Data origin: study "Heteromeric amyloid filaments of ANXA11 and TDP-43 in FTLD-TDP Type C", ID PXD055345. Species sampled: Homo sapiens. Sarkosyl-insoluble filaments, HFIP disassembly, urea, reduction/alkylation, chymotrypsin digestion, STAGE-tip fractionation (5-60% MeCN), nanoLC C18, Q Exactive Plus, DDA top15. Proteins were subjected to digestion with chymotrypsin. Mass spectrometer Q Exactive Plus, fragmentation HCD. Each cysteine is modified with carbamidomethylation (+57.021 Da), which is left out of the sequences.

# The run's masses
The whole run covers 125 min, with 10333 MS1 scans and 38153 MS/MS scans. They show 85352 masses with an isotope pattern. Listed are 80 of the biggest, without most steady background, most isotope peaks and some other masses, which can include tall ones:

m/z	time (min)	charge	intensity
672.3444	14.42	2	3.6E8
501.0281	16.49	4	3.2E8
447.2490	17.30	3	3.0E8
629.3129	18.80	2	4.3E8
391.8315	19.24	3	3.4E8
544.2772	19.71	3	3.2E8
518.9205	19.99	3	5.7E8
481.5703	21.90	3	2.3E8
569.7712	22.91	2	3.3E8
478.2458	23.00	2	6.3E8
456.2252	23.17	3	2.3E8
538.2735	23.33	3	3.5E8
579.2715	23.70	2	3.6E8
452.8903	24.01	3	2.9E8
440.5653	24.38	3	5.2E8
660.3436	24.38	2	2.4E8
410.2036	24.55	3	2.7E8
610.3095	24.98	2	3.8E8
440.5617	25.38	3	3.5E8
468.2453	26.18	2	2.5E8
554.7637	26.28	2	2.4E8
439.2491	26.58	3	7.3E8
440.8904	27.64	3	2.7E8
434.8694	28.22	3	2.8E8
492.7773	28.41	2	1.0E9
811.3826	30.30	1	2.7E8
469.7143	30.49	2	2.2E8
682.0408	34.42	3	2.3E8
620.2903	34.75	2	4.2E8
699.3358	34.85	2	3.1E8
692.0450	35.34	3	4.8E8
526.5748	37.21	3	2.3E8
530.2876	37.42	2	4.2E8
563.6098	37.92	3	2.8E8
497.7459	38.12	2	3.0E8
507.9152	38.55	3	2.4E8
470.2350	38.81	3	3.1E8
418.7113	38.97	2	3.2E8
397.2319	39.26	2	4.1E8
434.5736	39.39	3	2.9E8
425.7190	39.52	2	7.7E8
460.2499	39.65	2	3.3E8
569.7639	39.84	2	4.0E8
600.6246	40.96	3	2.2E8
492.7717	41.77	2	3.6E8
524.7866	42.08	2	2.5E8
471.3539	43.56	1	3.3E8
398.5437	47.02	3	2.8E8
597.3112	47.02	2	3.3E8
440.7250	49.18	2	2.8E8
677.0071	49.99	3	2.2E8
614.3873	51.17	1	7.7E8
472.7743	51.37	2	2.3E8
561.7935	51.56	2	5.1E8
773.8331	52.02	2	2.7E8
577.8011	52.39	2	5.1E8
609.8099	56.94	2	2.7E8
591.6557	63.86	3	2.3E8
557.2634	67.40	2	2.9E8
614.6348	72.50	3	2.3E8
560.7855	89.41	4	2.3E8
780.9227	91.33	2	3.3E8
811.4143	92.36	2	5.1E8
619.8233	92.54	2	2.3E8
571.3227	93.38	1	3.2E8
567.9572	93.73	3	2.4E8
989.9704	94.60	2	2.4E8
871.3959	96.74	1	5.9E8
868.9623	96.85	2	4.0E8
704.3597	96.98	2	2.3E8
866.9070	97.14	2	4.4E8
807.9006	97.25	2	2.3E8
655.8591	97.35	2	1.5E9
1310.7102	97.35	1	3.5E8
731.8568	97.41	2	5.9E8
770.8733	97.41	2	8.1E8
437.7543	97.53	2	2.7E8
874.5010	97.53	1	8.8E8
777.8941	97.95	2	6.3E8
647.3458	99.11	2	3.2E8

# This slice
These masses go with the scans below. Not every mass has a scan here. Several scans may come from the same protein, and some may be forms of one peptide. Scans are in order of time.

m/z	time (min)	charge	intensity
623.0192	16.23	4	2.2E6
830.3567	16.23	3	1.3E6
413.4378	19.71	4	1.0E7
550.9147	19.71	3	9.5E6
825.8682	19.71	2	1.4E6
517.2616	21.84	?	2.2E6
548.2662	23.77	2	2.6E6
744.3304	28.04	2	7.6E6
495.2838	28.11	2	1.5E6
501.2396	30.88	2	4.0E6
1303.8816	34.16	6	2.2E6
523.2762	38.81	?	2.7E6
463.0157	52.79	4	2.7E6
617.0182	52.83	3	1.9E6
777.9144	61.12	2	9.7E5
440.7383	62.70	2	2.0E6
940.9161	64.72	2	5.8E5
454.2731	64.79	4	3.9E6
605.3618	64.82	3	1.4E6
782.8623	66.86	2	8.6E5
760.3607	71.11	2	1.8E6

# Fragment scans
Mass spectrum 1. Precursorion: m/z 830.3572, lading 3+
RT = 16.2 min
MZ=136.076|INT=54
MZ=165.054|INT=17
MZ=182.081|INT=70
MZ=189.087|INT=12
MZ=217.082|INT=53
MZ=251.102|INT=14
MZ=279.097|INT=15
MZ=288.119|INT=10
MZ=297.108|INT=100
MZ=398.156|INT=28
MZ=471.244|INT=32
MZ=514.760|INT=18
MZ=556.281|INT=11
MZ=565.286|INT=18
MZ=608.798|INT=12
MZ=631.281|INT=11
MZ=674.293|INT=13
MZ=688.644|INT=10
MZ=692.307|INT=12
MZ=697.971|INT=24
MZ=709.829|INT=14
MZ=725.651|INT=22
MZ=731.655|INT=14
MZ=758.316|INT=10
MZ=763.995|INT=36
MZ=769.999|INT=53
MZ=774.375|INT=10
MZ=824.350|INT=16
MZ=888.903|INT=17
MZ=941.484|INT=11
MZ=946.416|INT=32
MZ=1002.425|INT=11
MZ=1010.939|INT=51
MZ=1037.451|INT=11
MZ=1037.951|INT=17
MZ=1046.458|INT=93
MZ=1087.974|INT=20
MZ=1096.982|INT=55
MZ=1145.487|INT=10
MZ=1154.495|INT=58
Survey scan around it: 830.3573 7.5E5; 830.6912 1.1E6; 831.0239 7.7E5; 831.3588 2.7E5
Proposed peptides:
  KRSPQGSAESTSSDKDDDEATDY | near certain, 99%
Source protein: Small G protein signaling modulator 1 (SGSM1, Q2NKQ1)
Explained peaks: 136.076: imm Y; 182.081: y1; 189.087: int. ST; 217.082: int. ES; 279.097: y2-H2O; 288.119: int. SAE; 297.108: y2; 398.156: y3; 471.244: b9(2+); 514.760: b10(2+); 556.281: b11-H2O(2+); 565.286: b11(2+); 608.798: b12(2+); 709.829: b14(2+); 824.350: precursor-H2O(3+); 888.903: b17(2+); 941.484: b9; 946.416: b18(2+); 1002.425: b19-NH3(2+); 1010.939: b19(2+); 1037.451: b20-H2O(2+); 1037.951: b20-NH3(2+); 1046.458: b20(2+); 1087.974: b21-H2O(2+); 1096.982: b21(2+); 1145.487: b22-H2O(2+); 1154.495: b22(2+)

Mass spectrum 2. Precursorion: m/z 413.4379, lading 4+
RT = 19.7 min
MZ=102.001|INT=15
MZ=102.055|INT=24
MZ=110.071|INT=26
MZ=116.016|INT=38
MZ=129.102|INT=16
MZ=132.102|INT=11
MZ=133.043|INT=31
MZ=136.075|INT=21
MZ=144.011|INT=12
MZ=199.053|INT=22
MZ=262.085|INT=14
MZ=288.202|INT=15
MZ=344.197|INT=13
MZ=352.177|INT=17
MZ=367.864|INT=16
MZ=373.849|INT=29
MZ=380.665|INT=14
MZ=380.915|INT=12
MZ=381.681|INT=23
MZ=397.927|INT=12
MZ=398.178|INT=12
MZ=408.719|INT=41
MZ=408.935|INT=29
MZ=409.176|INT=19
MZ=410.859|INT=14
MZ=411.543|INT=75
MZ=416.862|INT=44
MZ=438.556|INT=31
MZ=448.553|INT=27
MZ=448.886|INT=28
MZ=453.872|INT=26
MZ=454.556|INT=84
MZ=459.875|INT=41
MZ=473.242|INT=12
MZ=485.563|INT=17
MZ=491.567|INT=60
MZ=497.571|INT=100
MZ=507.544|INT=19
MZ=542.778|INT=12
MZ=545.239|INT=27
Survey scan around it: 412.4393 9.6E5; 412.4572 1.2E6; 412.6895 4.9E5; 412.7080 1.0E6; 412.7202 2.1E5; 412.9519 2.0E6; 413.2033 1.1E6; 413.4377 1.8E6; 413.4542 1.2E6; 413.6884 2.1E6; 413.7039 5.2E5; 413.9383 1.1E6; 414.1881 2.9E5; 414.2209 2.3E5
Proposed peptides:
  CEEMREERQDRL | near certain, 99%
Source protein: Mitofusin-2 (MFN2, O95140)
Explained peaks: 102.055: imm E; 132.102: y1; 133.043: a1; 262.085: a2; 288.202: y2; 344.197: y5(2+); 367.864: y8(3+); 408.719: y6(2+); 408.935: precursor-H2O(4+); 411.543: y9(3+); 454.556: y10(3+); 473.242: y7(2+); 497.571: y11(3+); 542.778: y8-NH3(2+)

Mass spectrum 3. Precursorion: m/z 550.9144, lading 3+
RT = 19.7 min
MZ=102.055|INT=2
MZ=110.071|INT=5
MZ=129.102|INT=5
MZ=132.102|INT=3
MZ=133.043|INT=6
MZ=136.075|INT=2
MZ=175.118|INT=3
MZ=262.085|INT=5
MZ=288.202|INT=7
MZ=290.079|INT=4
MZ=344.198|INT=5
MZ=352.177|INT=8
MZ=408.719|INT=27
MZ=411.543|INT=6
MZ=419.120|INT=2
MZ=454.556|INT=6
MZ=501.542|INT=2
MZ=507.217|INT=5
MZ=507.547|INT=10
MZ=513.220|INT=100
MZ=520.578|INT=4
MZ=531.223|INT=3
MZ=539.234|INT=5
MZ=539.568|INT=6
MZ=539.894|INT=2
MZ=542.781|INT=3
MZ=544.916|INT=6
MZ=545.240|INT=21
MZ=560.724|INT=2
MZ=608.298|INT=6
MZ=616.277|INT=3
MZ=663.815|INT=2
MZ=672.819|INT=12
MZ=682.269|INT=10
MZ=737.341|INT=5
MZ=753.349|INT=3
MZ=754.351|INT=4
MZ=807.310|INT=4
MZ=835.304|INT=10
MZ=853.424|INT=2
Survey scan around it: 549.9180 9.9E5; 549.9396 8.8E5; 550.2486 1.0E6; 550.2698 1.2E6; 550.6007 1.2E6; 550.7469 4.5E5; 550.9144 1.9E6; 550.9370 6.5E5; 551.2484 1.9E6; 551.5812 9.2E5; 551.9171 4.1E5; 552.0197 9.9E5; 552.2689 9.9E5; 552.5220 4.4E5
The same neutral mass as scan 2, at another charge and at about the same time. Recurring here: scan 2's y1, y2, y5(2+), y6(2+), y9(3+) and y10(3+).
Proposed peptides:
  CEEMREERQDRL | near certain, 99%
Source protein: Mitofusin-2 (MFN2, O95140)
Explained peaks: 102.055: imm E; 132.102: y1; 133.043: a1; 262.085: a2; 288.202: y2; 290.079: b2; 344.198: y5(2+); 408.719: y6(2+); 411.543: y9(3+); 419.120: b3; 454.556: y10(3+); 542.781: y8-NH3(2+); 544.916: precursor-H2O(3+); 545.240: precursor-NH3(3+); 560.724: b8(2+); 608.298: y9-NH3(2+); 672.819: y10-NH3(2+); 682.269: b10(2+); 737.341: y11-NH3(2+); 807.310: a6; 835.304: b6

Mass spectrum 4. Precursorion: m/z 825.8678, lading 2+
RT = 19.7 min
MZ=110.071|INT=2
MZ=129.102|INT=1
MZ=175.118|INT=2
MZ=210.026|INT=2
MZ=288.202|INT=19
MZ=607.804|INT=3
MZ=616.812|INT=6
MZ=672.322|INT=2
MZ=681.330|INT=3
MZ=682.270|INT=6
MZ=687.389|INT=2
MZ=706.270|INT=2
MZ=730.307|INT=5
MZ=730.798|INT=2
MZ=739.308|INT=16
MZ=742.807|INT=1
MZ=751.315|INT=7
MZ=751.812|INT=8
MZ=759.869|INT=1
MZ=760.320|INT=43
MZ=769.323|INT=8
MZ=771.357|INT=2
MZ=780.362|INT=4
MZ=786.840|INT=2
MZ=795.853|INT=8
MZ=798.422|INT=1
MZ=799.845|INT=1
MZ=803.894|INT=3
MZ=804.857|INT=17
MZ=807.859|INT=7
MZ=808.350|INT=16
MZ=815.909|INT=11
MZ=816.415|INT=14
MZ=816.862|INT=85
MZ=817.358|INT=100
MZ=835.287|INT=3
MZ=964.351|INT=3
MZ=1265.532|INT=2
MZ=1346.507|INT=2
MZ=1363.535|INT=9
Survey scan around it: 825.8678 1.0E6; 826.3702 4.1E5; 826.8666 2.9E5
Proposed peptides:
  CEEMREERQDRL | near certain, 99%
Source protein: Mitofusin-2 (MFN2, O95140)
Explained peaks: 288.202: y2; 607.804: y9-H2O(2+); 616.812: y9(2+); 672.322: y10-H2O(2+); 681.330: y10(2+); 682.270: b10(2+); 687.389: y5; 706.270: b5; 751.315: b11-H2O(2+); 751.812: b11-NH3(2+); 760.320: b11(2+); 798.422: y6-H2O; 816.862: precursor-H2O(2+); 817.358: precursor-NH3(2+); 964.351: b7; 1346.507: b10-NH3; 1363.535: b10

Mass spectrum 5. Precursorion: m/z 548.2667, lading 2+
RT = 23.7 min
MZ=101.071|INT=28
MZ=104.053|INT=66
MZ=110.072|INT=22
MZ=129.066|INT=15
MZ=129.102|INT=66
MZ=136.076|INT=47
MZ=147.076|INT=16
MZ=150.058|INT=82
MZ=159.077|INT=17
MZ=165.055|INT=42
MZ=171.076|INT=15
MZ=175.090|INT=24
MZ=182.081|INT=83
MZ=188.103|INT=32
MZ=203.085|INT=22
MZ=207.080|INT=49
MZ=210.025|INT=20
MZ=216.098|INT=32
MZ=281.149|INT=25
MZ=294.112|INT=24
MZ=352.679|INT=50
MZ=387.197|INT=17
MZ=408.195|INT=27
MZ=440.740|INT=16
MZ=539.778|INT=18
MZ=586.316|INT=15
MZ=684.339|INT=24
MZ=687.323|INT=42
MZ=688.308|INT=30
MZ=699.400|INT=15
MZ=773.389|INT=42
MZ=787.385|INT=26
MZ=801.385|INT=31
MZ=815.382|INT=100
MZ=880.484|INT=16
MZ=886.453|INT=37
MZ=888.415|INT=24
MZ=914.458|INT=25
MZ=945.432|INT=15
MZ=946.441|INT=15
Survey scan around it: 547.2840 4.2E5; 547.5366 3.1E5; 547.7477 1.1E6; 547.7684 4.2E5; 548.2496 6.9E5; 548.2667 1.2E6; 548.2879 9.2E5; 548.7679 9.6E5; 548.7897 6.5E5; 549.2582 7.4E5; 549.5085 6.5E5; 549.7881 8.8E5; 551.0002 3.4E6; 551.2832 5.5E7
Proposed peptides:
  MAAREQQVY | near certain, 99%
Source protein: Mitofusin-2 (MFN2, O95140)
Explained peaks: 101.071: imm Q; 104.053: imm M; 136.076: imm Y; 175.090: a2; 182.081: y1; 203.085: b2; 281.149: y2; 408.195: b7(2+); 687.323: b6; 787.385: a7; 815.382: b7; 886.453: a8; 914.458: b8

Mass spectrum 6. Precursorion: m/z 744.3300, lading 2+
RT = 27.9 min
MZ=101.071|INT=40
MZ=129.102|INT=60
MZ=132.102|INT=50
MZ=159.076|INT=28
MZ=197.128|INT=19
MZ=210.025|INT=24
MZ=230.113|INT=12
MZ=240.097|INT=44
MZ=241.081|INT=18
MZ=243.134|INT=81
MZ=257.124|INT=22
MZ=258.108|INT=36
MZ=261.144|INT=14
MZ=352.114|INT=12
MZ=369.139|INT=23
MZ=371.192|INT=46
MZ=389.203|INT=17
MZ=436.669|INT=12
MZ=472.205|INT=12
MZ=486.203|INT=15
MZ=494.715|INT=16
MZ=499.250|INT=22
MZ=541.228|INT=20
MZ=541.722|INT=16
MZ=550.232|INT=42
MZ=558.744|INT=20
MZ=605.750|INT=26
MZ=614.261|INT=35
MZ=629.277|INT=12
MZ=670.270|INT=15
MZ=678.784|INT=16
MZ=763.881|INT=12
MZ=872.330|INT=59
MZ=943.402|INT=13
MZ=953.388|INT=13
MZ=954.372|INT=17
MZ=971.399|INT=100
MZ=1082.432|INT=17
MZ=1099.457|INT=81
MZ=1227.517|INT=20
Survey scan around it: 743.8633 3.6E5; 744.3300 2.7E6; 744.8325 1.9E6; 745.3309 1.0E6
Proposed peptides:
  TGSNCSHQVQQEL | near certain, 99%
Source protein: Mitofusin-2 (MFN2, O95140)
Explained peaks: 101.071: imm Q; 132.102: y1; 159.076: b2; 230.113: int. QE-CO; 240.097: int. QE-H2O; 243.134: y2-H2O; 257.124: int. QQ; 258.108: int. QE; 261.144: y2; 371.192: y3-H2O; 389.203: y3; 436.669: b8(2+); 486.203: b9(2+); 499.250: y4-H2O; 541.228: b10-H2O(2+); 541.722: b10-NH3(2+); 550.232: b10(2+); 605.750: b11-NH3(2+); 614.261: b11(2+); 670.270: b12-NH3(2+); 678.784: b12(2+); 872.330: b8; 943.402: a9; 953.388: b9-H2O; 954.372: b9-NH3; 971.399: b9; 1082.432: b10-NH3; 1099.457: b10; 1227.517: b11

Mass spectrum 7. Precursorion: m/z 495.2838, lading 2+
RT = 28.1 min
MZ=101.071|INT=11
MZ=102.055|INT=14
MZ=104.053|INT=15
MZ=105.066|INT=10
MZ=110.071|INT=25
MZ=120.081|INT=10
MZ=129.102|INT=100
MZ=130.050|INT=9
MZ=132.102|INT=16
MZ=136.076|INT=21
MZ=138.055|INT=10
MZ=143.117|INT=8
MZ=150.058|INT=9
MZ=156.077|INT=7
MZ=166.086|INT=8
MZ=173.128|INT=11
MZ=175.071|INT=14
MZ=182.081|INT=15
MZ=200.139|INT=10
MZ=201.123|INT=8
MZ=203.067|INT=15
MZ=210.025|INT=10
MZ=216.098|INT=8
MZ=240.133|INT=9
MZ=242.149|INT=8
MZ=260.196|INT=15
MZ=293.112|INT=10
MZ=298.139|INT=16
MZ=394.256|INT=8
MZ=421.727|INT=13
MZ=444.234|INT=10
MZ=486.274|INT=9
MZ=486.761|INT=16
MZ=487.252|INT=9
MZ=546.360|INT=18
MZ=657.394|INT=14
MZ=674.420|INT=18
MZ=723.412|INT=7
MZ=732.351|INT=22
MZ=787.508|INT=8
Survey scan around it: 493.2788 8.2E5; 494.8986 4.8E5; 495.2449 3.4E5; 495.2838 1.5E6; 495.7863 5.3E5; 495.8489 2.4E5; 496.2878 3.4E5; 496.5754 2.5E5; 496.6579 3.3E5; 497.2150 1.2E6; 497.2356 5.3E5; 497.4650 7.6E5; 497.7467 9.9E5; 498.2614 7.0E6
Proposed peptides:
  DSLQSKAKL | very likely, 95%
Source protein: Mitofusin-2 (MFN2, O95140)
Explained peaks: 101.071: imm Q; 132.102: y1; 175.071: a2; 203.067: b2; 260.196: y2; 298.139: b3-H2O; 394.256: y7(2+); 486.274: precursor-H2O(2+); 546.360: y5; 657.394: y6-NH3; 674.420: y6; 787.508: y7

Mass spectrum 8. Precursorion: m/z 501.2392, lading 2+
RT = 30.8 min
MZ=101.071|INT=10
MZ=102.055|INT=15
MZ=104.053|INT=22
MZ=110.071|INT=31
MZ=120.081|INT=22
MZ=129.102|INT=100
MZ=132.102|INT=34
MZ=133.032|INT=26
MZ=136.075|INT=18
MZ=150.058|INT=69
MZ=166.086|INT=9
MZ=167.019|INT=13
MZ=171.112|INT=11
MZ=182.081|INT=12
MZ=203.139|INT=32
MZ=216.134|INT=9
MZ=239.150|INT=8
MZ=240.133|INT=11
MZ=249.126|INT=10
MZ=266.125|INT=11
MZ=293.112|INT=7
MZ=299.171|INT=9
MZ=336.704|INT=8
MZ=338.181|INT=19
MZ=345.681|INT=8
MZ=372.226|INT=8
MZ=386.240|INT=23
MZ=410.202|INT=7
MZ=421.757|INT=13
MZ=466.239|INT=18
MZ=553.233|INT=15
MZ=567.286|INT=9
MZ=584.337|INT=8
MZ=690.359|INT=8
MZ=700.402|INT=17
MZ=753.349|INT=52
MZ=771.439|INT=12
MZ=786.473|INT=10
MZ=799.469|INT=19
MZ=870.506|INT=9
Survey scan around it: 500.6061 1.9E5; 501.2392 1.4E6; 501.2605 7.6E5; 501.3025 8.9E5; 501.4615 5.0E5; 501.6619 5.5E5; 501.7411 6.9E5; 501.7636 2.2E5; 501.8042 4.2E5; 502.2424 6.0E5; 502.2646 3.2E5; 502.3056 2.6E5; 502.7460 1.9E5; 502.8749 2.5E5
Proposed peptides:
  SLHQTADVM | near certain, 99%
Source protein: Small G protein signaling modulator 1 (SGSM1, Q2NKQ1)
Explained peaks: 101.071: imm Q; 104.053: imm M; 110.071: imm H; 150.058: y1; 249.126: y2; 338.181: b3; 466.239: b4; 567.286: b5; 753.349: b7

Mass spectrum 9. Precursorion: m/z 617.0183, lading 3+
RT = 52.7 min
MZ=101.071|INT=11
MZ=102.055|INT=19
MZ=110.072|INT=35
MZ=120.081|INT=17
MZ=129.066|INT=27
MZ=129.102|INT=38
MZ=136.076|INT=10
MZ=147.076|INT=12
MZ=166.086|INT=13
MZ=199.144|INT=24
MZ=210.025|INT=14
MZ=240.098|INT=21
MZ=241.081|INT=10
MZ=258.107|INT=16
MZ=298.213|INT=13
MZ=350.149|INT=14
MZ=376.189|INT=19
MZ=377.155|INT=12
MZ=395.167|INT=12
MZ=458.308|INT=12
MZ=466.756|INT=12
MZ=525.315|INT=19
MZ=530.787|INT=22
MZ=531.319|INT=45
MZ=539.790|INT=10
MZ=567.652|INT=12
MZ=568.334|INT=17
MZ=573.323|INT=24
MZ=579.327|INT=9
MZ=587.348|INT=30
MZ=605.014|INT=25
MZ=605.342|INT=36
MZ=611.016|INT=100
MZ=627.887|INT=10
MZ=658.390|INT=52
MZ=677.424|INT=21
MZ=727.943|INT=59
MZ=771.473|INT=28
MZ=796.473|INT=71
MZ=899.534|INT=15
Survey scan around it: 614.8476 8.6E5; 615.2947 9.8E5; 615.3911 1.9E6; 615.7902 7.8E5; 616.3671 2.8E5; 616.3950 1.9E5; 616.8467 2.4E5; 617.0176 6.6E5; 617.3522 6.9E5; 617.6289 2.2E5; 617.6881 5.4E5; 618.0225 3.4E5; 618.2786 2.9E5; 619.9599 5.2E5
Proposed peptides:
  EQHTVRAKQIAEAVRL | near certain, 99%
Source protein: Mitofusin-2 (MFN2, O95140)
Explained peaks: 101.071: imm Q; 102.055: a1; 110.072: imm H; 240.098: b2-H2O; 241.081: b2-NH3; 258.107: b2; 376.189: b6(2+); 377.155: b3-H2O; 395.167: b3; 458.308: y4; 466.756: b8-H2O(2+); 530.787: b9-H2O(2+); 531.319: y14(3+); 539.790: b9(2+); 587.348: y5; 611.016: precursor-H2O(3+); 627.887: y11(2+); 658.390: y6; 677.424: y12(2+); 727.943: y13(2+); 771.473: y7; 796.473: y14(2+); 899.534: y8

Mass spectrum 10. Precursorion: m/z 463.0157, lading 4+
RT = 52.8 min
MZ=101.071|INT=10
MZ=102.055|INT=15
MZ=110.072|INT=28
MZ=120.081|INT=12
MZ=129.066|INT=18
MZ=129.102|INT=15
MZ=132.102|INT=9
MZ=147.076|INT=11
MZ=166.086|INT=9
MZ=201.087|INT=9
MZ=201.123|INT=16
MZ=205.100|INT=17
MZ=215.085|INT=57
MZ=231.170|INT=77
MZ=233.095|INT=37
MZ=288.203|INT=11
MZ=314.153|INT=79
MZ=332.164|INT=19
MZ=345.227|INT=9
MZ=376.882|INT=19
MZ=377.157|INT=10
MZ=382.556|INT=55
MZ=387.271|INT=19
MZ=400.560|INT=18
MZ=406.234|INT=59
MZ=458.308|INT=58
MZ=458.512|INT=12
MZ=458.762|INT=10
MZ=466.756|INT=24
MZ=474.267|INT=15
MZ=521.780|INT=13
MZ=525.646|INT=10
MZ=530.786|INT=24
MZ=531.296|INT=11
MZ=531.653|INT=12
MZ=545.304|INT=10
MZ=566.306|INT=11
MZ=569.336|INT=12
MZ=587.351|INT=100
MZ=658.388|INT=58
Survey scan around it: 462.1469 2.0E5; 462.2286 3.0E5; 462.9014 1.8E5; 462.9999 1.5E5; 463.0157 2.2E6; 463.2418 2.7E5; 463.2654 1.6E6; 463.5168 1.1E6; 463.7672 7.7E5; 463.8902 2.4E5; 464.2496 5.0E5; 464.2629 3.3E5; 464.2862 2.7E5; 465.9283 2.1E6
Same neutral mass as scan 9, in a different charge state and at about the same time. The peaks in common include that scan's y4, y5 and y6.
Proposed peptides:
  EQHTVRAKQIAEAVRL | very likely, 90%
Source protein: Mitofusin-2 (MFN2, O95140)
Explained peaks: 101.071: imm Q; 102.055: a1; 110.072: imm H; 132.102: y1; 288.203: y2; 377.157: b3-H2O; 387.271: y3; 458.308: y4; 458.512: precursor-H2O(4+); 458.762: precursor-NH3(4+); 466.756: b8-H2O(2+); 530.786: b9-H2O(2+); 569.336: y5-H2O; 587.351: y5; 658.388: y6

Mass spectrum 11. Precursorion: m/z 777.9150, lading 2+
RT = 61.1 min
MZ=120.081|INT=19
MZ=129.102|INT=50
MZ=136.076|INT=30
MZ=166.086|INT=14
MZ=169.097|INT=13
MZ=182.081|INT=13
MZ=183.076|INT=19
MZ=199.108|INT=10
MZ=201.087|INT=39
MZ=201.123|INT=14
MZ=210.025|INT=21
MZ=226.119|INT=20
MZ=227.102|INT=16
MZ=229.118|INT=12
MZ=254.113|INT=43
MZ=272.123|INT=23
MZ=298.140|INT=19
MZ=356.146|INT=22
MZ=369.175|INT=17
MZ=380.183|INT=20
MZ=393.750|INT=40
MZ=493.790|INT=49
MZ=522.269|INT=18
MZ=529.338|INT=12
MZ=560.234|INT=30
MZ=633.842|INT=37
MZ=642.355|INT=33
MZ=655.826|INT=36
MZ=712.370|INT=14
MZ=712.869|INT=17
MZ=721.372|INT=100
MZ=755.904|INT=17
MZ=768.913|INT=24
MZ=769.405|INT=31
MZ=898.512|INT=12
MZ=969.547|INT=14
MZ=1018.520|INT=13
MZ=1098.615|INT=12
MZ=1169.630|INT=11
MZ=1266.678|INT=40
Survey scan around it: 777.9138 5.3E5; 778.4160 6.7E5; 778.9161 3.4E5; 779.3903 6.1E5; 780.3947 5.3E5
Proposed peptides:
  (ac)-ASAPAEAETRQRLL | near certain, 99%
Source protein: Small G protein signaling modulator 1 (SGSM1, Q2NKQ1)
Explained peaks: 169.097: int. AP; 183.076: b2-H2O; 201.087: b2; 254.113: b3-H2O; 272.123: b3; 298.140: int. PAE; 369.175: b4; 493.790: y8(2+); 529.338: y4; 633.842: y11-NH3(2+); 642.355: y11(2+); 655.826: b12(2+); 712.370: b13(2+); 712.869: y13-NH3(2+); 768.913: precursor-H2O(2+); 769.405: precursor-NH3(2+); 898.512: y7-NH3; 969.547: y8-NH3; 1169.630: y10-NH3; 1266.678: y11-NH3

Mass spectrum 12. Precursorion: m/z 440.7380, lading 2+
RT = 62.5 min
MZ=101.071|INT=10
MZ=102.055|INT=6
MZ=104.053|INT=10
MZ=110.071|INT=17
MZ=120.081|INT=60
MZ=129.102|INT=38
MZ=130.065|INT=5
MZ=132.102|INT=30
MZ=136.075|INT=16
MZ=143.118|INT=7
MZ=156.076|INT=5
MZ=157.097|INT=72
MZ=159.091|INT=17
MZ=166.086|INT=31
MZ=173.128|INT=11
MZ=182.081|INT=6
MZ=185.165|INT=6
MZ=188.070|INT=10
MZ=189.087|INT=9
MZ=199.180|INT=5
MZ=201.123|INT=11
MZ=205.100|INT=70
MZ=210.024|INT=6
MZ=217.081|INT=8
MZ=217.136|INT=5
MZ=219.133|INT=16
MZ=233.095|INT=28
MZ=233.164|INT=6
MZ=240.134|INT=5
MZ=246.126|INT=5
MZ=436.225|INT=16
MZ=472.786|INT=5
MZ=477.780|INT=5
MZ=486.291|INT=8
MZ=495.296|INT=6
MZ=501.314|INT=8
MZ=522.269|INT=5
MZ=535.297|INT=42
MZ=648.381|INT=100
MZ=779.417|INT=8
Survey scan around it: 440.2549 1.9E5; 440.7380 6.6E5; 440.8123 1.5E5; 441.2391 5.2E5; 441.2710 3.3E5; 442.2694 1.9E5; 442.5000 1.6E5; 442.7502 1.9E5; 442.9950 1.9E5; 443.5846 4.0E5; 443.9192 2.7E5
Proposed peptides:
  TMLVNRF | near certain, 99%
Source protein: Mitofusin-2 (MFN2, O95140)
Explained peaks: 104.053: imm M; 120.081: imm F; 166.086: y1; 205.100: a2; 233.095: b2; 436.225: y3; 535.297: y4; 648.381: y5; 779.417: y6

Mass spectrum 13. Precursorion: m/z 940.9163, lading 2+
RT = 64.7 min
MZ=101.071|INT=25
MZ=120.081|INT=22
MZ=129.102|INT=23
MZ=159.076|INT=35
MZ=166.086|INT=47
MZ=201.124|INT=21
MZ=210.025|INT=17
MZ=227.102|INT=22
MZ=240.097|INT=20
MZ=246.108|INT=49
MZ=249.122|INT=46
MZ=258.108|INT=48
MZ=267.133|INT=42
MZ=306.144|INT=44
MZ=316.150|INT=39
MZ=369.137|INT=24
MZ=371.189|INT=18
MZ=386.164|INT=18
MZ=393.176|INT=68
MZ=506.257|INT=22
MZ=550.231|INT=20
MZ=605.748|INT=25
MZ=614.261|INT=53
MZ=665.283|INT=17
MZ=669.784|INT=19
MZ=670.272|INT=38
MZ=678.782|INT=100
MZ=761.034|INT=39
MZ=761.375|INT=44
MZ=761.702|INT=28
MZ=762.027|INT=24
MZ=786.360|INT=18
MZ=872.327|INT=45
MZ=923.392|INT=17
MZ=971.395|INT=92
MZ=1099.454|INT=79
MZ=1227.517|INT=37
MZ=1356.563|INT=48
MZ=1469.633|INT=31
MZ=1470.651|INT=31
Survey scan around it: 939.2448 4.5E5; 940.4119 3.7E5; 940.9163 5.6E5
Proposed peptides:
  TGSNCSHQVQQELSGTF with an M+1 precursor | near certain, 99%
Source protein: Mitofusin-2 (MFN2, O95140)
Explained peaks: 101.071: imm Q; 120.081: imm F; 159.076: b2; 166.086: y1; 201.124: int. LS; 240.097: int. QE-H2O; 246.108: b3; 249.122: y2-H2O; 258.108: int. QE; 267.133: y2; 306.144: y3-H2O; 371.189: int. QEL; 386.164: int. QQE; 393.176: y4-H2O; 506.257: y5-H2O; 550.231: b10(2+); 605.748: b11-NH3(2+); 614.261: b11(2+); 670.272: b12-NH3(2+); 678.782: b12(2+); 872.327: b8; 971.395: b9; 1099.454: b10; 1227.517: b11; 1356.563: b12; 1469.633: b13

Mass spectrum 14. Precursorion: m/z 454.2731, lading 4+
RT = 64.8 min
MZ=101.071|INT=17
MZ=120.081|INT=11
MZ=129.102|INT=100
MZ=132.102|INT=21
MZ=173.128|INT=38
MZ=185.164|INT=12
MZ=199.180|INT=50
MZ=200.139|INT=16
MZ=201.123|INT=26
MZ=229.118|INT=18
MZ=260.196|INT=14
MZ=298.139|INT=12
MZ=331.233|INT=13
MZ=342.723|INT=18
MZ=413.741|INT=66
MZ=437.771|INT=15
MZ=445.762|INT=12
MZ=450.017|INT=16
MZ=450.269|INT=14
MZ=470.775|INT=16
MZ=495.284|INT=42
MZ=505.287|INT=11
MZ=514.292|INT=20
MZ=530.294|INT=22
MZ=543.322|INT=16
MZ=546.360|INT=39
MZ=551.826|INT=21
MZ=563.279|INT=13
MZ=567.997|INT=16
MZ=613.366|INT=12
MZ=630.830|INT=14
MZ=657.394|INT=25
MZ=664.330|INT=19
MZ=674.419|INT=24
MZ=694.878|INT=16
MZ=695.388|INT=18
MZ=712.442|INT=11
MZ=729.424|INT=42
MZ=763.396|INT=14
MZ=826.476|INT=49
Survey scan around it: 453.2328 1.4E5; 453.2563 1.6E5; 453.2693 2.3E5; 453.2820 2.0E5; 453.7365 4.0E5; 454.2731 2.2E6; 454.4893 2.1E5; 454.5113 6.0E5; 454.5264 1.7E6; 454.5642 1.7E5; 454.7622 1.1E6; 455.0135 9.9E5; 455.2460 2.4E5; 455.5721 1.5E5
Against scan 7, the neutral mass is about 824.51 Da heavier. The peaks in common include scan 7's y1, y2, y5 and y6.
Proposed peptides:
  NKKIEVLDSLQSKAKL | near certain, 98%
Source protein: Mitofusin-2 (MFN2, O95140)
Explained peaks: 101.071: imm Q; 132.102: y1; 260.196: y2; 331.233: y3; 437.771: y8(2+); 450.017: precursor-NH3(4+); 450.269: precursor-NH3(4+) isotope; 470.775: b8(2+); 495.284: y9(2+); 505.287: b9-H2O(2+); 514.292: b9(2+); 546.360: y5; 551.826: y10(2+); 613.366: b5; 657.394: y6-NH3; 674.419: y6

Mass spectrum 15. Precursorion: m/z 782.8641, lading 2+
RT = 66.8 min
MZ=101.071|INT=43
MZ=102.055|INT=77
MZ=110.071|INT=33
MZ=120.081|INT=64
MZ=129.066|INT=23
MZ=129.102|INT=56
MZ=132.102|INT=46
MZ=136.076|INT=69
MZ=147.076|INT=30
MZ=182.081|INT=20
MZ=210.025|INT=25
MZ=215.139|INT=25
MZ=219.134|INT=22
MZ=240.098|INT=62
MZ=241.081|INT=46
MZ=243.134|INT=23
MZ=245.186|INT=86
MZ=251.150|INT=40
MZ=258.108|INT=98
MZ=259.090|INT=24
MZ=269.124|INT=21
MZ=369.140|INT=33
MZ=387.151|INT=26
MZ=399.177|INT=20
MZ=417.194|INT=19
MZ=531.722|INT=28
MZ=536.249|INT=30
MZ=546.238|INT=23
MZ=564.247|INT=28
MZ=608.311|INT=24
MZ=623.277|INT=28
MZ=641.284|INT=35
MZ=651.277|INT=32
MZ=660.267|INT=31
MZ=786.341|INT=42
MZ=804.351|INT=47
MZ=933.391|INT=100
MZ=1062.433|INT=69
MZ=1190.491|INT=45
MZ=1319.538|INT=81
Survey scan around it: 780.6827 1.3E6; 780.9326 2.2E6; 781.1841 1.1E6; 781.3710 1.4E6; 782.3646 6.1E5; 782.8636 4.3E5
Proposed peptides:
  LHDSTSYEEQELL with an M+1 precursor | near certain, 99%
Source protein: Small G protein signaling modulator 1 (SGSM1, Q2NKQ1)
Explained peaks: 101.071: imm Q; 102.055: imm E; 110.071: imm H; 132.102: y1; 136.076: imm Y; 215.139: int. EL-CO; 240.098: int. EQ-H2O; 241.081: int. EE-H2O; 243.134: int. EL; 245.186: y2; 251.150: b2; 258.108: int. EQ; 259.090: int. EE; 369.140: int. EEQ-H2O; 387.151: int. EEQ; 531.722: b9(2+); 536.249: b5-H2O; 623.277: b6-H2O; 641.284: b6; 660.267: b11(2+); 786.341: b7-H2O; 804.351: b7; 933.391: b8; 1062.433: b9; 1190.491: b10; 1319.538: b11

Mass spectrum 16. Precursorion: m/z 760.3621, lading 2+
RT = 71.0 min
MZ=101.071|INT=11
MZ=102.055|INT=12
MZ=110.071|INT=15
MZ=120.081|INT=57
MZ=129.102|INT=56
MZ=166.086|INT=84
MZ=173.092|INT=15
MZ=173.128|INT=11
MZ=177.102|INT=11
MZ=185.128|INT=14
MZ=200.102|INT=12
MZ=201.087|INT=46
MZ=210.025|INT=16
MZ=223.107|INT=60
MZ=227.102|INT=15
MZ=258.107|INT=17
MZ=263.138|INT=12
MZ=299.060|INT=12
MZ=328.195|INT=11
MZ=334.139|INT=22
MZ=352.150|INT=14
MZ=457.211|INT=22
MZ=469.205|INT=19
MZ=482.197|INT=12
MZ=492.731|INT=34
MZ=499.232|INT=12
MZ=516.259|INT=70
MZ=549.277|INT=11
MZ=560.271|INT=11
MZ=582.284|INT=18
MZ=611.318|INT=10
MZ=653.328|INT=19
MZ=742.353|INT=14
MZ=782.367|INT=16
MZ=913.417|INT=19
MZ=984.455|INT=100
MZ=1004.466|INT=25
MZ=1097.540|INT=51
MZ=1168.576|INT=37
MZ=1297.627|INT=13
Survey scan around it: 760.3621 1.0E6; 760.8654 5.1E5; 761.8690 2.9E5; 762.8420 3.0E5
Proposed peptides:
  KAQGMPEGGGALAEGF | near certain, 99%
Source protein: Mitofusin-2 (MFN2, O95140)
Explained peaks: 101.071: imm Q; 102.055: imm E; 120.081: imm F; 166.086: y1; 173.092: int. AE-CO; 185.128: int. AL; 200.102: int. AQ; 201.087: int. AE; 223.107: y2; 227.102: int. PE; 258.107: int. AEG; 328.195: b3; 334.139: y3-H2O; 352.150: y3; 457.211: b10(2+); 469.205: int. PEGGGA; 492.731: b11(2+); 499.232: b5-NH3; 516.259: b5; 549.277: b12(2+); 742.353: b7; 913.417: b10; 984.455: b11; 1004.466: y11; 1097.540: b12; 1168.576: b13; 1297.627: b14

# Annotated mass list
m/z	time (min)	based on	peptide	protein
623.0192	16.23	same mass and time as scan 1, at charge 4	KRSPQGSAESTSSDKDDDEATDY	SGSM1
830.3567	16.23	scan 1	KRSPQGSAESTSSDKDDDEATDY	SGSM1
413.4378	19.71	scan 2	CEEMREERQDRL	MFN2
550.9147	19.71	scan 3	CEEMREERQDRL	MFN2
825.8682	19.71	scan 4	CEEMREERQDRL	MFN2
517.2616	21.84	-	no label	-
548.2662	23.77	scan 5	MAAREQQVY	MFN2
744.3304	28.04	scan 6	TGSNCSHQVQQEL	MFN2
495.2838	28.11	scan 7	DSLQSKAKL	MFN2
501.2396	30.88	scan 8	SLHQTADVM	SGSM1
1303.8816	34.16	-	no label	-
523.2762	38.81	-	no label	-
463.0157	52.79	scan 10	EQHTVRAKQIAEAVRL	MFN2
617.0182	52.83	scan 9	EQHTVRAKQIAEAVRL	MFN2
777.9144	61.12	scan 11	(ac)-ASAPAEAETRQRLL	SGSM1
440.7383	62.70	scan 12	TMLVNRF	MFN2
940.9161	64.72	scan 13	TGSNCSHQVQQELSGTF with an M+1 precursor	MFN2
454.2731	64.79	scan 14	NKKIEVLDSLQSKAKL	MFN2
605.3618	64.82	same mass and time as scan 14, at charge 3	NKKIEVLDSLQSKAKL	MFN2
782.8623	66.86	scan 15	LHDSTSYEEQELL with an M+1 precursor	SGSM1
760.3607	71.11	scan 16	KAQGMPEGGGALAEGF	MFN2

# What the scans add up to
- Scans 1, 8, 11 and 15: 4 peptides of Small G protein signaling modulator 1 (SGSM1, Q2NKQ1). These scans cover residues 2-15, 279-287, 395-417 and 598-610 of its 1148 residues.
- Scans 2, 3, 4, 5, 6, 7, 9, 10, 12, 13, 14 and 16: 9 peptides of Mitofusin-2 (MFN2, O95140). These scans cover residues 316-331, 359-374, 381-401, 550-556, 680-696 and 718-733 of its 757 residues.